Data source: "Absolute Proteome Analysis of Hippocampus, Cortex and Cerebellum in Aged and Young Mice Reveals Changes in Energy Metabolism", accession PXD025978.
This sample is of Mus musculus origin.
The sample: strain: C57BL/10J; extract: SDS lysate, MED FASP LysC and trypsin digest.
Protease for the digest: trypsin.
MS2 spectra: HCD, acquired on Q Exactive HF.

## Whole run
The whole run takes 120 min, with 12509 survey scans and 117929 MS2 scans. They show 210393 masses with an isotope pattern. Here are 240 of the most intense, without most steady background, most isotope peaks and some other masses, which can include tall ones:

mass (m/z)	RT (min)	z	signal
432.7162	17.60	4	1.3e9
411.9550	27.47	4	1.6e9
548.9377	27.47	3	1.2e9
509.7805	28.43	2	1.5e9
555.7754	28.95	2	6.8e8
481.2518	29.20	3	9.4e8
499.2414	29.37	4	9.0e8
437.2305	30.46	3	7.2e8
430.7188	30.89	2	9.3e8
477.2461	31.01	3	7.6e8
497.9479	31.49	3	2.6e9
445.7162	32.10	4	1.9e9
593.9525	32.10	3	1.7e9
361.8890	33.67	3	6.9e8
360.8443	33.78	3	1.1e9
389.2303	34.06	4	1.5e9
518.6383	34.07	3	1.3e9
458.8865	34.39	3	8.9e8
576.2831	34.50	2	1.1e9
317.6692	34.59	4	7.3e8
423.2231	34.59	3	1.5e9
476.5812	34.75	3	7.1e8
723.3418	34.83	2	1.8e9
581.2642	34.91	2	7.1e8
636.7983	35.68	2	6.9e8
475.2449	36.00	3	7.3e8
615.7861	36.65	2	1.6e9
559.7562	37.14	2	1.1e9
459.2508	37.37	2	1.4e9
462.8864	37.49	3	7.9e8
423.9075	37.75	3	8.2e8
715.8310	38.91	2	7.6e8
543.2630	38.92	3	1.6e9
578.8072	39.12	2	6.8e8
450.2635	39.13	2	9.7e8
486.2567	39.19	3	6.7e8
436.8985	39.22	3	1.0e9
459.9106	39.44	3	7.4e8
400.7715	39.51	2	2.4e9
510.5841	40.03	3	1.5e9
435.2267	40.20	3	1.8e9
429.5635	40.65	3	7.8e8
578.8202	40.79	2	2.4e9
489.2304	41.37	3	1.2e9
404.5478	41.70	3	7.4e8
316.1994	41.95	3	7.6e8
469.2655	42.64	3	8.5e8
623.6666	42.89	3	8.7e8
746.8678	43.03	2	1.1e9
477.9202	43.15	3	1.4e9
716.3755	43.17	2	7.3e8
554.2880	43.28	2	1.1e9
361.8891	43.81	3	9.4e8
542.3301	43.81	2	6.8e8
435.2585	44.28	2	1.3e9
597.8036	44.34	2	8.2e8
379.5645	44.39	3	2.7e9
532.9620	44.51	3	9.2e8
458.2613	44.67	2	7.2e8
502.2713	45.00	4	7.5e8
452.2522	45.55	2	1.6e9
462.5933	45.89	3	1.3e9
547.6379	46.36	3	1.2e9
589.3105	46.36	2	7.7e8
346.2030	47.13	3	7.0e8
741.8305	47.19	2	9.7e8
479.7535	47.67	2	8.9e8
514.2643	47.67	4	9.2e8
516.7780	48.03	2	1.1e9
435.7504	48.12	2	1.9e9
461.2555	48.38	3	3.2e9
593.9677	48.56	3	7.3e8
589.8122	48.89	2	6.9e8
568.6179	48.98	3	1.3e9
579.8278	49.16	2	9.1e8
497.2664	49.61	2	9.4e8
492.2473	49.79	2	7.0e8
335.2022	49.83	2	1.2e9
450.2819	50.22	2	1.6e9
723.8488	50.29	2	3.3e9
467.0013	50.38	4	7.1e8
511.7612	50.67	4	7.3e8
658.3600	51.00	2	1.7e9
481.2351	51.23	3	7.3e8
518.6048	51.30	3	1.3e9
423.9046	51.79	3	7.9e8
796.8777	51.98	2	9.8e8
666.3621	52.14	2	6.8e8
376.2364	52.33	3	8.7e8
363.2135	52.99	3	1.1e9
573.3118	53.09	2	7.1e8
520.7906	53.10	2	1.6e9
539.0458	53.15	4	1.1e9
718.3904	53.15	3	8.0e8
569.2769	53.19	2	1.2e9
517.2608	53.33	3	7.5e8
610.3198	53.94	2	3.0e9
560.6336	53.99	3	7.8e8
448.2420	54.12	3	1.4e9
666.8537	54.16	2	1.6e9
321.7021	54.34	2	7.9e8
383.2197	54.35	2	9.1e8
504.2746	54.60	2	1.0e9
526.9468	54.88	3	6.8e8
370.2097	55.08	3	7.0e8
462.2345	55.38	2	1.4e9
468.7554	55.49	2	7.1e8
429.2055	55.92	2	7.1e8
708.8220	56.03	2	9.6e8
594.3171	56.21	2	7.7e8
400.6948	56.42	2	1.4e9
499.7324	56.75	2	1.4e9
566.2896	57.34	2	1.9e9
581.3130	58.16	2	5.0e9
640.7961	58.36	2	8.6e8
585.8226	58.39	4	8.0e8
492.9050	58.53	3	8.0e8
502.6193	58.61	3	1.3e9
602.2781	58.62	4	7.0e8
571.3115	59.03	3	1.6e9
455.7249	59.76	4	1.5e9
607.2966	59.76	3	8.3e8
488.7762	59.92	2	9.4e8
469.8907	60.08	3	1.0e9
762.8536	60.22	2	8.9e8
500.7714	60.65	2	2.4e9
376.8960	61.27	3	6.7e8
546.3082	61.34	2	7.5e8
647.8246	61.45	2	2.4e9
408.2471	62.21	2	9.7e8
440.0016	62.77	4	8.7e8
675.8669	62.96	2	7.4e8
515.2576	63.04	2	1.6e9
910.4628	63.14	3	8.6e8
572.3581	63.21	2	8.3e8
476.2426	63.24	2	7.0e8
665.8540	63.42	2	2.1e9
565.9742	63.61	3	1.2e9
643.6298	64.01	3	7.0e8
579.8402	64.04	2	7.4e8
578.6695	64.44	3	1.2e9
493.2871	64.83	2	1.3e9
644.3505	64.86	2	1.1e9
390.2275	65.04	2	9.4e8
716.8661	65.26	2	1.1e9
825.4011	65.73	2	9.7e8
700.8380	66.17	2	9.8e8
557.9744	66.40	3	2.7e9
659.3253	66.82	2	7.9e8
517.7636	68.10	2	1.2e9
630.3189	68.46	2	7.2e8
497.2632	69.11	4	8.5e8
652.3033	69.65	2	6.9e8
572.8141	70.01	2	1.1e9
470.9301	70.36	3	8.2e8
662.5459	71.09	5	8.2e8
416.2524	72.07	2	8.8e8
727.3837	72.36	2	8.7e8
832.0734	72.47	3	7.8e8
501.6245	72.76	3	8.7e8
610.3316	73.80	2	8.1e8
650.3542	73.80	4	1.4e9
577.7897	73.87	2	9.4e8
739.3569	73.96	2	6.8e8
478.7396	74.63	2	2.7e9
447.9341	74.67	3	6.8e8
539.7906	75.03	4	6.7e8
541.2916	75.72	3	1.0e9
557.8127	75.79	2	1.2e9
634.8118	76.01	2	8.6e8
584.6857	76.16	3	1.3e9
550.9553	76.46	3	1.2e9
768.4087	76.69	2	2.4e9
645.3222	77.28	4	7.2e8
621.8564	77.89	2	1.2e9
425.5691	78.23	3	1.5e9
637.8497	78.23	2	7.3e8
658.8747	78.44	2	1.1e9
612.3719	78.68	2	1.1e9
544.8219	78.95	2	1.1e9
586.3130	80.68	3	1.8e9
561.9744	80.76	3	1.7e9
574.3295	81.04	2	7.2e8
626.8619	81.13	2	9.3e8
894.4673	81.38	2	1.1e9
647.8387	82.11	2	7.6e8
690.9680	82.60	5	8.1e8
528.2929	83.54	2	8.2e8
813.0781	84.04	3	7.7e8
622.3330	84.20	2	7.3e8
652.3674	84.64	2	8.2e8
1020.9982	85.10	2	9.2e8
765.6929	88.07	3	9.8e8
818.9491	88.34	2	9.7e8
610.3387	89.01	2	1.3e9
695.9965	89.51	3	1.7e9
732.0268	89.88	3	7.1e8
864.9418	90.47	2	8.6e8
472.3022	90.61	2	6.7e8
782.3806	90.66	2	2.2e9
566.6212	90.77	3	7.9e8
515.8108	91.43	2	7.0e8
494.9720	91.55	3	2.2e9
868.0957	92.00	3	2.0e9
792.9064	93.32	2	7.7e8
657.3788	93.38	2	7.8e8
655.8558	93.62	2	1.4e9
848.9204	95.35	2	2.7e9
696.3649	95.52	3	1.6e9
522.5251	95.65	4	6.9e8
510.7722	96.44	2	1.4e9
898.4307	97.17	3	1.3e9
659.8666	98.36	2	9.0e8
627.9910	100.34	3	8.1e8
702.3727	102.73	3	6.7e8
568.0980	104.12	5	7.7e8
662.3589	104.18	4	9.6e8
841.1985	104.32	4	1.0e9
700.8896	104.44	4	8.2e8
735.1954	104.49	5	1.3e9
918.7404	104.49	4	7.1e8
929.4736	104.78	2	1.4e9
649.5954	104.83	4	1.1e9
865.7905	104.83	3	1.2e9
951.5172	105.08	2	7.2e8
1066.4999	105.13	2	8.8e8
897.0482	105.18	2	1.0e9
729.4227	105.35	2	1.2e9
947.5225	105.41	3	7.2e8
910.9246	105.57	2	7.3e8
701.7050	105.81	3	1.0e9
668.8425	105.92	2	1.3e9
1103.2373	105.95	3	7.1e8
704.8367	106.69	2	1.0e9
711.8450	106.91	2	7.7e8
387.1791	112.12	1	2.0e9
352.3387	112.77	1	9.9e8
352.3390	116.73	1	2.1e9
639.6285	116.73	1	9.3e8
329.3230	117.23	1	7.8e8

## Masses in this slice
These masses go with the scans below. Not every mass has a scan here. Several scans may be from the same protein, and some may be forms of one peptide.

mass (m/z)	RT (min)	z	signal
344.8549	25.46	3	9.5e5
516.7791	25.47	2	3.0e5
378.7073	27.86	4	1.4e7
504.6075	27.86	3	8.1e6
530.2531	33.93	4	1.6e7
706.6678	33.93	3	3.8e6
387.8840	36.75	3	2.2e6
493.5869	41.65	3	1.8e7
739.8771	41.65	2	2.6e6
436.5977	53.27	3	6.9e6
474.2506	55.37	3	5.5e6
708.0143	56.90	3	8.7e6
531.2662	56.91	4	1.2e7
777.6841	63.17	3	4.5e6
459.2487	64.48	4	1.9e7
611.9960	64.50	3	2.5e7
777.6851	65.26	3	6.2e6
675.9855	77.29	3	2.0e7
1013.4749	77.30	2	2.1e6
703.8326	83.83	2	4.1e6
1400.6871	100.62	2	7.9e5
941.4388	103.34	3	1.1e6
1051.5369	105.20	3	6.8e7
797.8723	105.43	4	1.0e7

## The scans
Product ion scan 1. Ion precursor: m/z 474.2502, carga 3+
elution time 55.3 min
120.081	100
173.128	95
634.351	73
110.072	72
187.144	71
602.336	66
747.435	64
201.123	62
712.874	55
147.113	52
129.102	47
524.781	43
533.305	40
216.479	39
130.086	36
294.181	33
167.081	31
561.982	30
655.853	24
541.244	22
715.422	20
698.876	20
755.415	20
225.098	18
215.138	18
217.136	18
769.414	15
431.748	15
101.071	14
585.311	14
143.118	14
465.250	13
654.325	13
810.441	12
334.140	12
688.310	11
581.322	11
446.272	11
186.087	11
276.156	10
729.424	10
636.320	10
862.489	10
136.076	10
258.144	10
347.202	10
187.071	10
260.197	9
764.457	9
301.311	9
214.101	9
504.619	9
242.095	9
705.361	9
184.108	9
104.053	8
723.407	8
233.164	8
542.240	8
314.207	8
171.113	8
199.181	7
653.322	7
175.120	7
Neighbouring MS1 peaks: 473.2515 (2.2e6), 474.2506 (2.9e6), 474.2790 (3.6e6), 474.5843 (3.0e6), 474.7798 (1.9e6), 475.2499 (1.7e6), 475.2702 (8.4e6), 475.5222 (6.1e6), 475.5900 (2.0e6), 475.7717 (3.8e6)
Hits:
- QMIGEFLGNRQK 99%
Fragment assignments:
120.081: imm(F)
602.336: y_5
147.113: y_1
129.102: y_1-H2O
524.781: y_9++
130.086: y_1-NH3
541.244: b_5-H2O
715.422: y_6
431.748: y_7++
101.071: a_1
585.311: y_5-NH3
334.140: internal-GEF
688.310: b_6-H2O
581.322: y_10++
862.489: y_7
258.144: y_2-NH3
242.095: b_2-H2O
104.053: imm(M)

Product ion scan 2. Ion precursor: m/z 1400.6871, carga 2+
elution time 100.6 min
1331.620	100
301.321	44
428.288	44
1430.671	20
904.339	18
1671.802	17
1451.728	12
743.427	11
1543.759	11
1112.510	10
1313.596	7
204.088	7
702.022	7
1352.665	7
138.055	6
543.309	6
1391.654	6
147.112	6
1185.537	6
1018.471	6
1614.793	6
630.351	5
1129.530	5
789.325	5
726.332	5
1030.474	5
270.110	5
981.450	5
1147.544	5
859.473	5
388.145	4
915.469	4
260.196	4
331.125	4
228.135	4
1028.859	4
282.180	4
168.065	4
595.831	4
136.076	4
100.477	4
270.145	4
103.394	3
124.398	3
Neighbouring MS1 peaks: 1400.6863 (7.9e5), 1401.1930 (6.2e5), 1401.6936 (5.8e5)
Hits:
- QVSVTNDGSQLGALVPSECGDLSDPALK 99%
Fragment assignments:
1331.620: y_13
428.288: y_4
1430.671: y_14
1671.802: y_17
1451.728: b_15-H2O
743.427: y_7
1543.759: y_15
1112.510: b_11-NH3
1313.596: y_13-H2O
1352.665: b_14-H2O
543.309: y_5
1391.654: precursor-H2O++
147.112: y_1
1185.537: y_24-NH3++
1018.471: y_10
1614.793: y_16
630.351: y_6
1129.530: b_11
726.332: b_7-H2O
1147.544: y_11
388.145: internal-TNDG
915.469: y_9
260.196: y_2
331.125: internal-TND
228.135: b_2
282.180: internal-PAL

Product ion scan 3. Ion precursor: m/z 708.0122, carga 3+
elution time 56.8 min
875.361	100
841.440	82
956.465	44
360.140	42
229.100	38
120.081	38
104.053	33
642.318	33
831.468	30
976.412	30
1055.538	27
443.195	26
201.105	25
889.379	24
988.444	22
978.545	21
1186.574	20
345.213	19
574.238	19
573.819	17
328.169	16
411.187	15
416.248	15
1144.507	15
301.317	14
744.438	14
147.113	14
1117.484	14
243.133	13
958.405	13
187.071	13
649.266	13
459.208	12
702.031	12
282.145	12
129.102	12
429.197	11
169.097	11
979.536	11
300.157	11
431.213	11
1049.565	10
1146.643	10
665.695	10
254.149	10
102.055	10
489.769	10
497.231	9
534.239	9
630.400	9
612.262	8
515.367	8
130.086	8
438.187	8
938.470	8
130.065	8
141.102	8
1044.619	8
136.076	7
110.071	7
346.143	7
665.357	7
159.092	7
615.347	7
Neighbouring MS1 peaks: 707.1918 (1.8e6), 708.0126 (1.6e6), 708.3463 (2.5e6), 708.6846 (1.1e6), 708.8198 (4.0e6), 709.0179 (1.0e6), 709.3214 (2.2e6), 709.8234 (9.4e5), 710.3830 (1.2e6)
Hits:
- ETRNSWDSPAFSNDVIRK 99%
Fragment assignments:
120.081: imm(F)
831.468: y_7
976.412: b_8
889.379: b_7
978.545: y_8
573.819: y_10++
1144.507: b_10
744.438: y_6
147.113: y_1
958.405: b_8-H2O
129.102: y_1-H2O
1049.565: y_9
1146.643: y_10
102.055: a_1
489.769: y_8++
630.400: y_5
515.367: y_4
130.086: y_1-NH3
159.092: imm(W)
Likely co-fragmented peptide: MPMVDPEAQAPTK, charge 2, m/z 707.84; its peaks: b_2 229.100, y_3 345.213, b_3 360.140, y_4 416.248, b_4 459.208, b_5 574.238, y_6 615.347, y_8 841.440, y_9 956.465, y_10 1055.538, y_11 1186.574

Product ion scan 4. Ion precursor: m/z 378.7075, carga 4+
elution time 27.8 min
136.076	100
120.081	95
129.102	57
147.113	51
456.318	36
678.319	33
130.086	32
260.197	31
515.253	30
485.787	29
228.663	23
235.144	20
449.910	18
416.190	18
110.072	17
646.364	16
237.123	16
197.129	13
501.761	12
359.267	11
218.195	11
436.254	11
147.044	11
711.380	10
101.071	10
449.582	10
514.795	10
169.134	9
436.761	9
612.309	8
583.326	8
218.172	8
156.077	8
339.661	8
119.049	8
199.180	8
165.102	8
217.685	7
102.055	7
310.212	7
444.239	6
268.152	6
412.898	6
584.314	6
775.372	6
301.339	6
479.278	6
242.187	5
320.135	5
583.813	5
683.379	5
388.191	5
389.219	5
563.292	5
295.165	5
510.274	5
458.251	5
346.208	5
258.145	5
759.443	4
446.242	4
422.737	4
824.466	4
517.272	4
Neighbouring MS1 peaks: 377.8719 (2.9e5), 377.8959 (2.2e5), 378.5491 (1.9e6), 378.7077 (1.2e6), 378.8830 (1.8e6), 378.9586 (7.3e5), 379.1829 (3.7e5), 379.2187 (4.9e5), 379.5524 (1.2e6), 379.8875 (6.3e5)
Hits:
- FQAHIRVQGEAQK 99%
Fragment assignments:
120.081: imm(F)
129.102: y_1-H2O
147.113: y_1
130.086: y_1-NH3
110.072: imm(H)
101.071: imm(Q)
514.795: y_9++
583.326: y_10++
102.055: imm(E)
412.898: y_11+++
389.219: y_10+++
510.274: b_9-H2O++
458.251: y_8++
346.208: y_3
258.145: y_2-NH3

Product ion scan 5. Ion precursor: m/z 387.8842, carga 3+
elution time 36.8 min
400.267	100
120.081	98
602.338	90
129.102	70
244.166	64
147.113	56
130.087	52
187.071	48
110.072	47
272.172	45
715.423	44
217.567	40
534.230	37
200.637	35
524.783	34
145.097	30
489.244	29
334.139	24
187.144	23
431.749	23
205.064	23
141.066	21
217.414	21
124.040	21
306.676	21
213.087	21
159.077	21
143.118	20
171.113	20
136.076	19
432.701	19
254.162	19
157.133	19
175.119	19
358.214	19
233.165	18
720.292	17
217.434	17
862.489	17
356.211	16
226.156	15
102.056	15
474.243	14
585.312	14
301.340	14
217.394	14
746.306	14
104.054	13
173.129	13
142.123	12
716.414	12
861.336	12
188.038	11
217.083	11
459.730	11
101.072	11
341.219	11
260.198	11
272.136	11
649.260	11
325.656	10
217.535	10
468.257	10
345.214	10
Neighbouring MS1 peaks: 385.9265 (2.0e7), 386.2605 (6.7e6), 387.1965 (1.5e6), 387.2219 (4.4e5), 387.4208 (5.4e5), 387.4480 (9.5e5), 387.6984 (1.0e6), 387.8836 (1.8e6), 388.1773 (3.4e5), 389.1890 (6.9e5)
Compared with scan 1, this peptide measures about 259.10 Da lighter. The peaks in common include scan 1's y_1, y_5, y_6, y_7, y_7++ and y_9++.
Hits:
- IGEFLGNRQK 99%
Fragment assignments:
120.081: imm(F)
602.338: y_5
129.102: y_1-H2O
147.113: y_1
130.087: y_1-NH3
715.423: y_6
524.783: y_9++
334.139: internal-GEF
431.749: y_7++
143.118: a_2
171.113: b_2
358.214: y_6++
862.489: y_7
102.056: imm(E)
585.312: y_5-NH3
101.072: imm(Q)

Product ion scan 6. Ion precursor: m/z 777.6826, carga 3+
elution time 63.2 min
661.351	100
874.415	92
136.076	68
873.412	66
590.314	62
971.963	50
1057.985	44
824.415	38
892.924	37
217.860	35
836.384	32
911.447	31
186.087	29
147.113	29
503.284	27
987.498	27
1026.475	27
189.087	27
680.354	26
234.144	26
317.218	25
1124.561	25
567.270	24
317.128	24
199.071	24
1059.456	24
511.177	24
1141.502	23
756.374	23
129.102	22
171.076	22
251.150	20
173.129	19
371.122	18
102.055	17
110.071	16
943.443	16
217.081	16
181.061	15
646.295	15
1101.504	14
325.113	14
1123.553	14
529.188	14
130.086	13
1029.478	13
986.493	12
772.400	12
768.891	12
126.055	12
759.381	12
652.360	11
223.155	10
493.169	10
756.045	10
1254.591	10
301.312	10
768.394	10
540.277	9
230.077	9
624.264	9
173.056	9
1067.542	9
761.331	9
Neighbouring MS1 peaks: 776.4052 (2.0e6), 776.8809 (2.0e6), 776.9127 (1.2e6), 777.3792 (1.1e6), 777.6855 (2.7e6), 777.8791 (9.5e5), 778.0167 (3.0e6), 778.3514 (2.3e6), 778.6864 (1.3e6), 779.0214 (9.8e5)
Hits:
- ESGN[Deamidated]GTLSRACLDDSYASGEGLK 99%
Fragment assignments:
661.351: y_7
136.076: imm(Y)
590.314: y_6
971.963: y_19++
1057.985: y_21++
824.415: y_8
892.924: y_17++
836.384: y_16++
911.447: y_9
147.113: y_1
503.284: y_5
1026.475: y_10
189.087: a_2
317.218: y_3
199.071: b_2-H2O
1059.456: b_11-H2O
1141.502: y_11
129.102: y_1-H2O
371.122: b_4-H2O
102.055: a_1
943.443: y_18++
217.081: b_2
1101.504: y_22++
529.188: b_6-H2O
130.086: y_1-NH3
1029.478: y_20++
1254.591: y_12
230.077: internal-GN[Deamidated]G
173.056: internal-GN[Deamidated]

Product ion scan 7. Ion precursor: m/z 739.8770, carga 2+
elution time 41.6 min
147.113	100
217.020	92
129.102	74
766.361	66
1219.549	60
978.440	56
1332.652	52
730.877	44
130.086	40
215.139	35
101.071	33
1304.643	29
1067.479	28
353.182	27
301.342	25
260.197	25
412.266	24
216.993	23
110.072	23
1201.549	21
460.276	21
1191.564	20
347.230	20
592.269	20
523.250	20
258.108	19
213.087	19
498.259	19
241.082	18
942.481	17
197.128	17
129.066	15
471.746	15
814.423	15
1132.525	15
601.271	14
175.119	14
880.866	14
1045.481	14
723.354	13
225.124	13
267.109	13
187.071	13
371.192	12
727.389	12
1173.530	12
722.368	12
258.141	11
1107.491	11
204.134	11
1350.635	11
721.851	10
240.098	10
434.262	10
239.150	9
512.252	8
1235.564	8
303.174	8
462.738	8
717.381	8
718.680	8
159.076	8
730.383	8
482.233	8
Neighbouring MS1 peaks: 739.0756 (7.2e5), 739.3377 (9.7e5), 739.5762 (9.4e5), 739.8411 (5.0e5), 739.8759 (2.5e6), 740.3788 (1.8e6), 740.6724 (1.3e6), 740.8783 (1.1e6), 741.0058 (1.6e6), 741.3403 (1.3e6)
Hits:
- GVVRPSMSQCSSLK 99%
Fragment assignments:
147.113: y_1
129.102: a_2
1219.549: b_12
1332.652: b_13
730.877: precursor-H2O++
130.086: y_1-NH3
101.071: imm(Q)
1304.643: y_12-H2O
1067.479: y_10
260.197: y_2
412.266: b_4
1201.549: b_12-H2O
1191.564: a_12
347.230: y_3
523.250: b_10++
942.481: b_9
471.746: b_9++
814.423: b_8
1132.525: b_11
601.271: b_12-H2O++
1045.481: b_10
727.389: b_7
434.262: y_4
462.738: b_9-H2O++

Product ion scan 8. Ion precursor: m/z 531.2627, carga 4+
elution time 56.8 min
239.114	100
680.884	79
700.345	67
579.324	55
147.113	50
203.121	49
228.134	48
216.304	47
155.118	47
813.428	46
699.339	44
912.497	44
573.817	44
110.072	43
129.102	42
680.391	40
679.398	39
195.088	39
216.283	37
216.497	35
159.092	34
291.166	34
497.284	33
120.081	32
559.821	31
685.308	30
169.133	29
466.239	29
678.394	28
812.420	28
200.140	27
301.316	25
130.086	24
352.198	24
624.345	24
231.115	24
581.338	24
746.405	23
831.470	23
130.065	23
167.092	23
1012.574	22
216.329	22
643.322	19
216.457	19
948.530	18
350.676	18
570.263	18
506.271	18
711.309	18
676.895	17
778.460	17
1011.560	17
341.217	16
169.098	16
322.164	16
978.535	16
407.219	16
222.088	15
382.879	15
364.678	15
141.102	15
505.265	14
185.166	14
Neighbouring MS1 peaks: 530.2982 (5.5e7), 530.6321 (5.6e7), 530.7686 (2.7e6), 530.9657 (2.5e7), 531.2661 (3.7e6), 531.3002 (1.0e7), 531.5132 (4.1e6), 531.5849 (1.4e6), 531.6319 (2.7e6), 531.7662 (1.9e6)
Same neutral mass as scan 3, at another charge and at about the same time. The peaks in common include scan 3's y_1, y_7, y_8 and y_10++.
Hits:
- ETRNSWDSPAFSNDVIRK 60%
Fragment assignments:
147.113: y_1
573.817: y_10++
129.102: y_1-H2O
159.092: imm(W)
120.081: imm(F)
200.140: y_3-NH3++
130.086: y_1-NH3
831.470: y_7
570.263: b_5-H2O
978.535: y_8
382.879: y_10+++

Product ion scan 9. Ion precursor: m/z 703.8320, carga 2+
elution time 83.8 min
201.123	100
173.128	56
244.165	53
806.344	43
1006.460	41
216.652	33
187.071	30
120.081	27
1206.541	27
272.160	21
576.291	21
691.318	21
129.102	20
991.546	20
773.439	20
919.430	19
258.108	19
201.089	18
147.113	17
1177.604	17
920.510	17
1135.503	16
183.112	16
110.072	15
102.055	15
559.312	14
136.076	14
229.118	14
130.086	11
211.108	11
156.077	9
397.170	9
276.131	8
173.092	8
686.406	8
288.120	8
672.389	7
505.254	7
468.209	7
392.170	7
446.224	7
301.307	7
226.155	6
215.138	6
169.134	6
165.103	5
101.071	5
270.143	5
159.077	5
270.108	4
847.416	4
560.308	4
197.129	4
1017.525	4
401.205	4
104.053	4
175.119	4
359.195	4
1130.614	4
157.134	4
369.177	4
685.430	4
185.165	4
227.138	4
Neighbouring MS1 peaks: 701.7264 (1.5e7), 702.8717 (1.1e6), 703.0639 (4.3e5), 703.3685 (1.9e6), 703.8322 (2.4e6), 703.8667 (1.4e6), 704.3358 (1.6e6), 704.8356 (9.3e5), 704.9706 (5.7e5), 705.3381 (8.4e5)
Hits:
- SLAESIDDALNCR 99%
Fragment assignments:
201.123: b_2
173.128: a_2
244.165: a_3
806.344: y_7
1006.460: y_9
187.071: internal-DA
1206.541: y_11
272.160: b_3
576.291: y_5
691.318: y_6
919.430: y_8
1135.503: y_10
183.112: b_2-H2O
102.055: imm(E)
288.120: internal-AES
505.254: y_4
392.170: y_3
159.077: internal-DA-CO
270.108: internal-AES-H2O
401.205: b_4
175.119: y_1
Likely co-fragmented peptide: EVGEAFTILSDPK, charge 2, m/z 703.36; its peaks: y_1 147.113, b_2 229.118, y_3 359.195, y_4 446.224, y_5 559.312, y_6 672.389, y_7 773.439, b_8 847.416, y_8 920.510, y_9 991.546, y_11 1177.604

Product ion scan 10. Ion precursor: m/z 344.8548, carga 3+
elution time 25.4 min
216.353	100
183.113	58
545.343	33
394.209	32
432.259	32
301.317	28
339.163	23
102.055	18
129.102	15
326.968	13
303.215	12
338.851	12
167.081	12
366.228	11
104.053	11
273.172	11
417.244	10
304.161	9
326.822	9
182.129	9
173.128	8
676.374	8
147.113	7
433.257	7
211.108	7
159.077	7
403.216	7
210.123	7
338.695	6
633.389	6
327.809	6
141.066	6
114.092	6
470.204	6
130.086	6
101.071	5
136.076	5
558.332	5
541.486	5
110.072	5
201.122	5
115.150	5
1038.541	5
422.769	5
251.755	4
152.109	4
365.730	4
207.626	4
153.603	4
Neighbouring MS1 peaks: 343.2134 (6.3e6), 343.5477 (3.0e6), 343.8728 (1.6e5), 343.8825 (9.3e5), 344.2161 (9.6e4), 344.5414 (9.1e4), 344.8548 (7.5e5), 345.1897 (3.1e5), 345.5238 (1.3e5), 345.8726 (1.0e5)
Hits:
- QVEMLERK 99%
Fragment assignments:
545.343: y_4
394.209: y_6-H2O++
432.259: y_3
339.163: b_3-H2O
102.055: imm(E)
129.102: y_1-H2O
303.215: y_2
338.851: precursor-H2O+++
104.053: imm(M)
273.172: y_4++
676.374: y_5
147.113: y_1
211.108: b_2-NH3
403.216: y_6++
210.123: b_2-H2O
338.695: y_5++
470.204: b_4-H2O
130.086: y_1-NH3
101.071: a_1
152.109: y_2++
207.626: y_3-H2O++

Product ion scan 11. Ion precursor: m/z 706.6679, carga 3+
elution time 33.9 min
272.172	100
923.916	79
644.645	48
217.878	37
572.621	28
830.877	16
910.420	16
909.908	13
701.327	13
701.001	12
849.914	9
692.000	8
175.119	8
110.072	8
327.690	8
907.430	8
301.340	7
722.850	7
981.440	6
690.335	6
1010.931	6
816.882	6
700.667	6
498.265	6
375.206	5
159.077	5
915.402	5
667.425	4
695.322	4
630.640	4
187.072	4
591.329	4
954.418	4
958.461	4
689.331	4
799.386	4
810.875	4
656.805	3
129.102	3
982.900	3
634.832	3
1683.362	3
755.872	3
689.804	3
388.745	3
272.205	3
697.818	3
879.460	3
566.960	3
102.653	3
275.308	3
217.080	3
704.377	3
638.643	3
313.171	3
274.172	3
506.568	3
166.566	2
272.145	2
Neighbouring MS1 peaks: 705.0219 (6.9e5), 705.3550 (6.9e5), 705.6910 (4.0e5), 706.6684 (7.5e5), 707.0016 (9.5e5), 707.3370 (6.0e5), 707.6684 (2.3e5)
Hits:
- ADTDTSCRSTPSLERPEPR 90%
Fragment assignments:
272.172: y_2
923.916: b_17++
644.645: y_17+++
701.001: precursor-NH3+++
849.914: y_15-NH3++
175.119: y_1
327.690: y_5++
907.430: y_16-NH3++
700.667: precursor-H2O+++
498.265: y_4
159.077: a_2
915.402: b_17-NH3++
187.072: b_2
591.329: y_10++
799.386: y_14-NH3++
810.875: b_15++
634.832: y_11++
755.872: y_13-NH3++
879.460: y_7-NH3
217.080: internal-DT
704.377: y_12-NH3++

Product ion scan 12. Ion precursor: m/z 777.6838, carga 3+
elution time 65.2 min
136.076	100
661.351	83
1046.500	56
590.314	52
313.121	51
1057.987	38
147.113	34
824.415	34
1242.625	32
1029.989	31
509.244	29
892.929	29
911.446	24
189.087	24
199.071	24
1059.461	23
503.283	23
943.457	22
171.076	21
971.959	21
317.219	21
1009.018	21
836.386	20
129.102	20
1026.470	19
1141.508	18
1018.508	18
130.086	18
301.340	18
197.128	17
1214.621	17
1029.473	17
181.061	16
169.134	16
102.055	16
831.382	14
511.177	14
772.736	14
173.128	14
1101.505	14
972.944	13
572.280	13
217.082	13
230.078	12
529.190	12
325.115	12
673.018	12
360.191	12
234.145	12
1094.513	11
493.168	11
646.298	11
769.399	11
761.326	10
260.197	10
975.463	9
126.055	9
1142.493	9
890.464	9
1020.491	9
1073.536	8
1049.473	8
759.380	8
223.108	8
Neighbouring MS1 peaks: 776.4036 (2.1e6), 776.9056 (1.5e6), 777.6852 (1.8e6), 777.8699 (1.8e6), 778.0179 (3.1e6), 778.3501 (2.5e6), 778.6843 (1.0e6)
Same precursor as scan 6, but 2 min later. Shared peaks include scan 6's y_11, y_16++, y_17++, y_18++, y_19++, y_20++, y_21++ and y_22++.
Hits:
- ESGN[Deamidated]GTLSRACLDDSYASGEGLK 99%
Fragment assignments:
136.076: imm(Y)
661.351: y_7
590.314: y_6
1057.987: y_21++
147.113: y_1
824.415: y_8
892.929: y_17++
911.446: y_9
189.087: a_2
199.071: b_2-H2O
1059.461: b_11-H2O
503.283: y_5
943.457: y_18++
971.959: y_19++
317.219: y_3
836.386: y_16++
129.102: y_1-H2O
1026.470: y_10
1141.508: y_11
130.086: y_1-NH3
1029.473: y_20++
102.055: a_1
1101.505: y_22++
217.082: b_2
230.078: internal-GN[Deamidated]G
529.190: b_6-H2O
260.197: y_2
1049.473: y_21-NH3++

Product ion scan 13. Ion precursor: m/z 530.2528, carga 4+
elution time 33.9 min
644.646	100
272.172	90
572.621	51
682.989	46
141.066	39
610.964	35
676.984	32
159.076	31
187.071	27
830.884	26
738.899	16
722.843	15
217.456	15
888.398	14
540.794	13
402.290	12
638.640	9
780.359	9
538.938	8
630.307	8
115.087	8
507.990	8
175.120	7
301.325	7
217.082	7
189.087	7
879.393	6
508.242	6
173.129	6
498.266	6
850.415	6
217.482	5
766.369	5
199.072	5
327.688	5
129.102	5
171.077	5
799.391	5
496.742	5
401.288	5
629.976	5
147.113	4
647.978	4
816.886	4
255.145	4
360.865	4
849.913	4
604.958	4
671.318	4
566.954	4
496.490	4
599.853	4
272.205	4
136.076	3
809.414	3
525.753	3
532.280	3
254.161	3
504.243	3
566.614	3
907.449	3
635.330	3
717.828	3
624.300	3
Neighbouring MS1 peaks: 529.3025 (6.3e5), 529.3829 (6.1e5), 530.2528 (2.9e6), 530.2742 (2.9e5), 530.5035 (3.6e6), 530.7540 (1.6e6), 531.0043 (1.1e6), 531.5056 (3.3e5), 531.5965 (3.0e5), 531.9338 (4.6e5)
Same neutral mass as scan 11, in a different charge state and at about the same time. Shared peaks include scan 11's b_2, y_1, y_2, y_4, y_5++ and y_17+++.
Hits:
- ADTDTSCRSTPSLERPEPR 99%
Fragment assignments:
644.646: y_17+++
272.172: y_2
572.621: y_15+++
682.989: y_18+++
610.964: y_16+++
159.076: a_2
187.071: b_2
540.794: y_9++
538.938: y_14+++
175.120: y_1
217.082: internal-DT
189.087: internal-TS
498.266: y_4
850.415: y_15-NH3++ iso1
199.072: internal-DT-H2O
327.688: y_5++
171.077: internal-TS-H2O
799.391: y_14-NH3++
255.145: y_2-NH3
360.865: y_9+++
849.913: y_15-NH3++
525.753: precursor-H2O++++
532.280: y_9-NH3++
254.161: y_2-H2O

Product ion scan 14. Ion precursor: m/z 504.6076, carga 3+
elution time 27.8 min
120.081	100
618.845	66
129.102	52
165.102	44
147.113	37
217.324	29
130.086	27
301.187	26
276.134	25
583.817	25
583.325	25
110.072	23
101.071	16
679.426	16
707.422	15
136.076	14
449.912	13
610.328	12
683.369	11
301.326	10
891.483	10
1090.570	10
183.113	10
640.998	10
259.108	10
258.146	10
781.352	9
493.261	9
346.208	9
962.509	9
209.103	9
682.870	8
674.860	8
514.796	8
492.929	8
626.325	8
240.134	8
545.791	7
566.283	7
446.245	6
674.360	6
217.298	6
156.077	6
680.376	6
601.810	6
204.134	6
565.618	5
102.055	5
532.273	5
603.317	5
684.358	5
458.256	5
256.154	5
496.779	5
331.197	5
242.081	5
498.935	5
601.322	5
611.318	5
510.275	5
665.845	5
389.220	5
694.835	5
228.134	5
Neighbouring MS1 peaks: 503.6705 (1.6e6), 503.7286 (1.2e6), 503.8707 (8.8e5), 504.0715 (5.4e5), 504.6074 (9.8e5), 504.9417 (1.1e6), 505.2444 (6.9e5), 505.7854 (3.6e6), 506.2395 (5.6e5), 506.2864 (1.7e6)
Same neutral mass as scan 4, at another charge and at about the same time. The peaks in common include that scan's y_1, y_3, y_8++, y_9++, y_10++ and y_10+++.
Hits:
- FQAHIRVQGEAQK 99%
Fragment assignments:
120.081: imm(F)
618.845: y_11++
129.102: y_1-H2O
147.113: y_1
130.086: y_1-NH3
276.134: b_2
583.325: y_10++
110.072: imm(H)
101.071: imm(Q)
610.328: b_11-H2O++
683.369: y_12++ iso1
259.108: b_2-NH3
258.146: y_2-NH3
346.208: y_3
209.103: internal-AH
682.870: y_12++
514.796: y_9++
102.055: imm(E)
532.273: y_5
458.256: y_8++
498.935: precursor-NH3+++
510.275: b_9-H2O++
389.220: y_10+++
228.134: internal-VQ

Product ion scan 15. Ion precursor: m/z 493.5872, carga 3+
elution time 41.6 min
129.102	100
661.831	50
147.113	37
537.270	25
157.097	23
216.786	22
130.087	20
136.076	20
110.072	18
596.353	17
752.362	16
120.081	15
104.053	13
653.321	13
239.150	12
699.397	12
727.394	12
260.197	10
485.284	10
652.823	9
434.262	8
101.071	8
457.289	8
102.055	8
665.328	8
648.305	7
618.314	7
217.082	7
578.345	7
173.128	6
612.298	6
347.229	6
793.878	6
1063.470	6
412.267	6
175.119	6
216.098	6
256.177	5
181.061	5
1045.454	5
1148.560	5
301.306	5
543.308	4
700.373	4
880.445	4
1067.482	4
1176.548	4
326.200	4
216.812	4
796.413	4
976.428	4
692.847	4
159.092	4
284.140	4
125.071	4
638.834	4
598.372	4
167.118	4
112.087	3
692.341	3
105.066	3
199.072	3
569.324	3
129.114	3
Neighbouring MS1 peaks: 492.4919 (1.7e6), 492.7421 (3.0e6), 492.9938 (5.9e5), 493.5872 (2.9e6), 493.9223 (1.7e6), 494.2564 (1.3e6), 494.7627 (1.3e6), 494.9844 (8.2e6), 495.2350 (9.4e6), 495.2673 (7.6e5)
The same neutral mass as scan 7, in a different charge state and at about the same time. The peaks in common include that scan's b_4, b_7, y_1, y_2, y_3, y_4 and y_10.
Hits:
- GVVRPSMSQCSSLK 99%
Fragment assignments:
129.102: a_2
661.831: y_12++
147.113: y_1
537.270: y_5
157.097: b_2
130.087: y_1-NH3
596.353: b_6
752.362: y_7
104.053: imm(M)
653.321: y_12-NH3++
699.397: a_7
727.394: b_7
260.197: y_2
652.823: y_12-H2O++
434.262: y_4
101.071: imm(Q)
665.328: y_6
648.305: y_6-NH3
578.345: b_6-H2O
612.298: y_11++
347.229: y_3
412.267: b_4
216.098: internal-SQ
256.177: internal-VR
1067.482: y_10
796.413: b_8-H2O
112.087: imm(R-NH3)
129.114: imm(R)

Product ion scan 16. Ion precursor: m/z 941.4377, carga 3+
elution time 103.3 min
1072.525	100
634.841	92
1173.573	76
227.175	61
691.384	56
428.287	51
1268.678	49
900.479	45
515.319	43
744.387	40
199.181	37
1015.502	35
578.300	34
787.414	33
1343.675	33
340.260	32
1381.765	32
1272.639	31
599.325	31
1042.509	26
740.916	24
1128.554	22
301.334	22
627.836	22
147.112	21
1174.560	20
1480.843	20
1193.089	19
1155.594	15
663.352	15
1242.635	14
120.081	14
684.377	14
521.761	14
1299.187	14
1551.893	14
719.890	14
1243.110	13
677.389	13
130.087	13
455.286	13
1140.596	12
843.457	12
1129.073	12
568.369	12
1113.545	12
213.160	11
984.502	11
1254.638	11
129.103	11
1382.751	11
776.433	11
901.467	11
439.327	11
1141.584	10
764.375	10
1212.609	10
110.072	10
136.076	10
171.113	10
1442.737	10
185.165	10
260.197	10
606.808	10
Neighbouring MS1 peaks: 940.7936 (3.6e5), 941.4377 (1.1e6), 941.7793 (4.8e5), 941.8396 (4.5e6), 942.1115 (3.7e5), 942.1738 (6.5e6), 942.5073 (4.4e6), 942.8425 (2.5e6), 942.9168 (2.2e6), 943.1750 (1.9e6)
Hits: unassigned
Seems to contain ions of: LIIVEGCQRQGAIVAVTGDGVNDSPALK, charge 3, m/z 941.84; its peaks: y_1 147.112, b_2 227.175, y_2 260.197, b_3 340.260, y_4 428.287, b_4 439.327, y_5 515.319, b_5 568.369, y_7 744.387, y_8 843.457, y_9 900.479, y_10 1015.502, y_11 1072.525, y_12 1173.573, b_12 1268.678, y_13 1272.639, y_14 1343.675, b_13 1381.765

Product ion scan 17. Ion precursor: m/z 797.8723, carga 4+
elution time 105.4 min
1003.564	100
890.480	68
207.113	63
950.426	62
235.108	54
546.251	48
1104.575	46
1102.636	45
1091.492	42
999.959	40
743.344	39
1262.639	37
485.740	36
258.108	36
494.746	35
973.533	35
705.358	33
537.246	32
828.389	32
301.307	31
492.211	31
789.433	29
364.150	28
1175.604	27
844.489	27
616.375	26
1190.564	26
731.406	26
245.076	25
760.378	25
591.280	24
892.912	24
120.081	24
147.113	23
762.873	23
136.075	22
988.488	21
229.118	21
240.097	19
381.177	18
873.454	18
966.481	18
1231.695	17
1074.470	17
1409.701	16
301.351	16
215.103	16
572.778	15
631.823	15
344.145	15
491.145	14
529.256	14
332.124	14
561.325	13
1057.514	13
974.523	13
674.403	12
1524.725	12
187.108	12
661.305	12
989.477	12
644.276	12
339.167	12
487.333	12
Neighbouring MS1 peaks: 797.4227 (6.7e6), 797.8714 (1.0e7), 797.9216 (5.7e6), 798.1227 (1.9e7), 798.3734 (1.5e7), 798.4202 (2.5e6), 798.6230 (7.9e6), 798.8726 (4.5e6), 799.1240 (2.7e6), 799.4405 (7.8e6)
Hits:
- QFNRDVLDCVVDEMDFSAMELDEALRK 99%
Fragment assignments:
207.113: internal-FS-CO
950.426: y_16++
235.108: internal-FS
546.251: b_9++
1104.575: y_9
1091.492: b_9
999.959: y_17++
743.344: b_6-NH3
1262.639: y_11
485.740: b_8-H2O++
494.746: b_8++
973.533: y_8
705.358: y_12++
537.246: b_9-H2O++
828.389: y_14++
1175.604: y_10
844.489: y_7
616.375: y_5
1190.564: b_10
731.406: y_6
245.076: internal-DE
760.378: b_6
892.912: y_15++
120.081: imm(F)
147.113: y_1
762.873: y_13++
988.488: b_8
229.118: internal-LD
873.454: b_7
1074.470: b_9-NH3
1409.701: y_12
215.103: internal-DV
631.823: y_11++
344.145: internal-VDE
491.145: internal-DEMD
529.256: b_4-NH3
1524.725: y_13
187.108: internal-DV-CO
661.305: b_5
644.276: b_5-NH3
487.333: y_4

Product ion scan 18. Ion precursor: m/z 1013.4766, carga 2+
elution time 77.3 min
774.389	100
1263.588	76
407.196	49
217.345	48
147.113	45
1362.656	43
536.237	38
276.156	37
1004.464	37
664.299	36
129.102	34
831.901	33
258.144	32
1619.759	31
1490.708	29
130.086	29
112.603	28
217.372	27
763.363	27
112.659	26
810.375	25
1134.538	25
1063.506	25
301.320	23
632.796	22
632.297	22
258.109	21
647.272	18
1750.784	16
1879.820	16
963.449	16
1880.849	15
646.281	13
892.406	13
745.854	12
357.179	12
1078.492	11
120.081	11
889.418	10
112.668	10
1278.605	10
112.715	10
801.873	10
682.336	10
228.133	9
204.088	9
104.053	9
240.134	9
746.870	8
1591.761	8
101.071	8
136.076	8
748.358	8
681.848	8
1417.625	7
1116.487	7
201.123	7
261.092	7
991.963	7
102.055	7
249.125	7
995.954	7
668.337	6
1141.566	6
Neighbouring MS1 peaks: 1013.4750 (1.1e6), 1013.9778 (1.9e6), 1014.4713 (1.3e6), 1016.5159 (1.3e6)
Hits:
- FTDDLRESVAEVQEMEK 99%
Fragment assignments:
774.389: y_13++
1263.588: b_11
407.196: y_3
147.113: y_1
1362.656: b_12
536.237: y_4
276.156: y_2
1004.464: precursor-H2O++
664.299: y_5
129.102: y_1-H2O
831.901: y_14++
258.144: y_2-H2O
1619.759: b_14
1490.708: b_13
130.086: y_1-NH3
763.363: y_6
810.375: b_14++
1134.538: b_10
1063.506: b_9
632.796: b_11++ iso1
632.297: b_11++
258.109: internal-QE
647.272: y_5-NH3
1750.784: b_15
1879.820: b_16
963.449: y_8
646.281: y_5-H2O
892.406: y_7
745.854: b_13++
357.179: internal-EVQ
120.081: imm(F)
889.418: y_15++
1278.605: y_11
801.873: b_14-NH3++
228.133: internal-VQ
104.053: imm(M)
1591.761: a_14
101.071: imm(Q)
748.358: b_6
261.092: internal-EM
102.055: imm(E)
249.125: b_2

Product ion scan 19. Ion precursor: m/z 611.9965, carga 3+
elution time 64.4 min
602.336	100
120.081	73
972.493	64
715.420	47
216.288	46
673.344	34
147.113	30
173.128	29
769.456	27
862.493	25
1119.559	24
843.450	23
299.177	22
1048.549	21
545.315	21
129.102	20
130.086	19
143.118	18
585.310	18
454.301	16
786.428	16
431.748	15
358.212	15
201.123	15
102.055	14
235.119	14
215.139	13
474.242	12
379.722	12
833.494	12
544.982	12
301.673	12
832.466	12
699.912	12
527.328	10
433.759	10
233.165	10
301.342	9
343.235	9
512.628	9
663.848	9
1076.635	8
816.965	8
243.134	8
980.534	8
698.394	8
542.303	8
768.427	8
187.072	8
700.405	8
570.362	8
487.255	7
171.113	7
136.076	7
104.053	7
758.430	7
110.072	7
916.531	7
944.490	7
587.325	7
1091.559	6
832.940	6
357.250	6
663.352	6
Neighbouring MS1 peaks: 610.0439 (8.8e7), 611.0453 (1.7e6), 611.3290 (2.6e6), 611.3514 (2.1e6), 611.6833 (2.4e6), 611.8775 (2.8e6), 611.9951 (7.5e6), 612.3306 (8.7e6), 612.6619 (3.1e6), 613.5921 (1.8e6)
Relative to scan 1, the neutral mass is about 413.24 Da heavier. The peaks in common include that scan's y_1, y_5, y_6, y_7 and y_7++.
Hits:
- GLSRQMIGEFLGNRQK 99%
Fragment assignments:
602.336: y_5
120.081: imm(F)
972.493: b_9
715.420: y_6
673.344: b_6
147.113: y_1
173.128: internal-LS-CO
862.493: y_7
1119.559: b_10
843.450: b_8
1048.549: y_9
545.315: y_4
129.102: y_1-H2O
130.086: y_1-NH3
143.118: a_2
585.310: y_5-NH3
786.428: b_7
431.748: y_7++
358.212: y_6++
201.123: internal-LS
102.055: imm(E)
301.673: y_5++
698.394: y_6-NH3
542.303: b_5
187.072: internal-GE
171.113: b_2
104.053: imm(M)
758.430: a_7
944.490: a_9
1091.559: a_10

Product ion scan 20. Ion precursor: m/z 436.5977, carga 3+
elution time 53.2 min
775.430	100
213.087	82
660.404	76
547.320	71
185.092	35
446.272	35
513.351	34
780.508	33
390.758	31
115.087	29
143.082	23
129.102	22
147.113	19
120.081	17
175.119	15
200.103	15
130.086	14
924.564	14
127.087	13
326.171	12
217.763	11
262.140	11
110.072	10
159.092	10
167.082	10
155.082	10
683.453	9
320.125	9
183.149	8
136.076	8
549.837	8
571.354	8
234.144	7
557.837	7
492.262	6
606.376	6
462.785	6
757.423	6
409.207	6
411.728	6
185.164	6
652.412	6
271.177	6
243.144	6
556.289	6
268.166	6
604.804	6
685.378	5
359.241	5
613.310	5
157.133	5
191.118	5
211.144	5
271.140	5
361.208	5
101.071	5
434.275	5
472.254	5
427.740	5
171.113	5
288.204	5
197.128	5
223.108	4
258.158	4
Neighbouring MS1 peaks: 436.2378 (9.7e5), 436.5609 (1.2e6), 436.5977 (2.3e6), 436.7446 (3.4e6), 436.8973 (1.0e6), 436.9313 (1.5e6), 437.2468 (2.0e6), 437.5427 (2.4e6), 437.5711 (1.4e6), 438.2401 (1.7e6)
Hits:
- AGLSAAGPGLLPRK 90%
Fragment assignments:
446.272: y_9-NH3++
513.351: y_4
780.508: y_7
390.758: y_7++
129.102: y_1-H2O
147.113: y_1
130.086: y_1-NH3
683.453: y_6
101.071: a_2

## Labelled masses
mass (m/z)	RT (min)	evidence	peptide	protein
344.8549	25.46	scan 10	QVEMLERK	Iqsec1
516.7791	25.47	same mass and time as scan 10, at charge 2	QVEMLERK	Iqsec1
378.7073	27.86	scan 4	FQAHIRVQGEAQK	Iqsec1 (or a close relative)
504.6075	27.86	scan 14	FQAHIRVQGEAQK	Iqsec1 (or a close relative)
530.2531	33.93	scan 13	ADTDTSCRSTPSLERPEPR	Iqsec1
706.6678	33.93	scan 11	ADTDTSCRSTPSLERPEPR	Iqsec1
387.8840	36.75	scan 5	IGEFLGNRQK	Iqsec1 (or a close relative)
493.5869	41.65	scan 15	GVVRPSMSQCSSLK	Iqsec1
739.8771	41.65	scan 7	GVVRPSMSQCSSLK	Iqsec1
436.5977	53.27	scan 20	AGLSAAGPGLLPRK	Tnrc18
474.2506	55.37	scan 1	QMIGEFLGNRQK	Iqsec1 (or a close relative)
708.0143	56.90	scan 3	ETRNSWDSPAFSNDVIRK	Iqsec1
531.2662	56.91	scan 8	ETRNSWDSPAFSNDVIRK (uncertain)	Iqsec1, if the peptide is right
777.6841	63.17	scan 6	ESGN[Deamidated]GTLSRACLDDSYASGEGLK	Iqsec1
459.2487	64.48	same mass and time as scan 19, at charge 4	GLSRQMIGEFLGNRQK	Iqsec1 (or a close relative)
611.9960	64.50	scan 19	GLSRQMIGEFLGNRQK	Iqsec1 (or a close relative)
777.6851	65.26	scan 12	ESGN[Deamidated]GTLSRACLDDSYASGEGLK	Iqsec1
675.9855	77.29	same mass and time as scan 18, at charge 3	FTDDLRESVAEVQEMEK	Iqsec1
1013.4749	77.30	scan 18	FTDDLRESVAEVQEMEK	Iqsec1
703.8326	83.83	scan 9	SLAESIDDALNCR	Iqsec1
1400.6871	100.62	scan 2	QVSVTNDGSQLGALVPSECGDLSDPALK	Iqsec1
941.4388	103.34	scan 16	no label	-
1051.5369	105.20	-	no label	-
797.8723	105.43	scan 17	QFNRDVLDCVVDEMDFSAMELDEALRK	Iqsec1

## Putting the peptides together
- Scans 1, 2, 3, 4, 5, 6, 7, 9, 10, 11, 12, 13, 14, 15, 17, 18 and 19: 13 peptides of IQ motif and SEC7 domain-containing protein 1 (Iqsec1, Q8R0S2). These scans cover residues 119-126, 195-222, 247-259, 351-369, 506-523, 566-621, 851-867, 879-892 and 894-916 of its 961 residues. 4 of the peptides could also come from a close relative. Scan 8 may belong here too.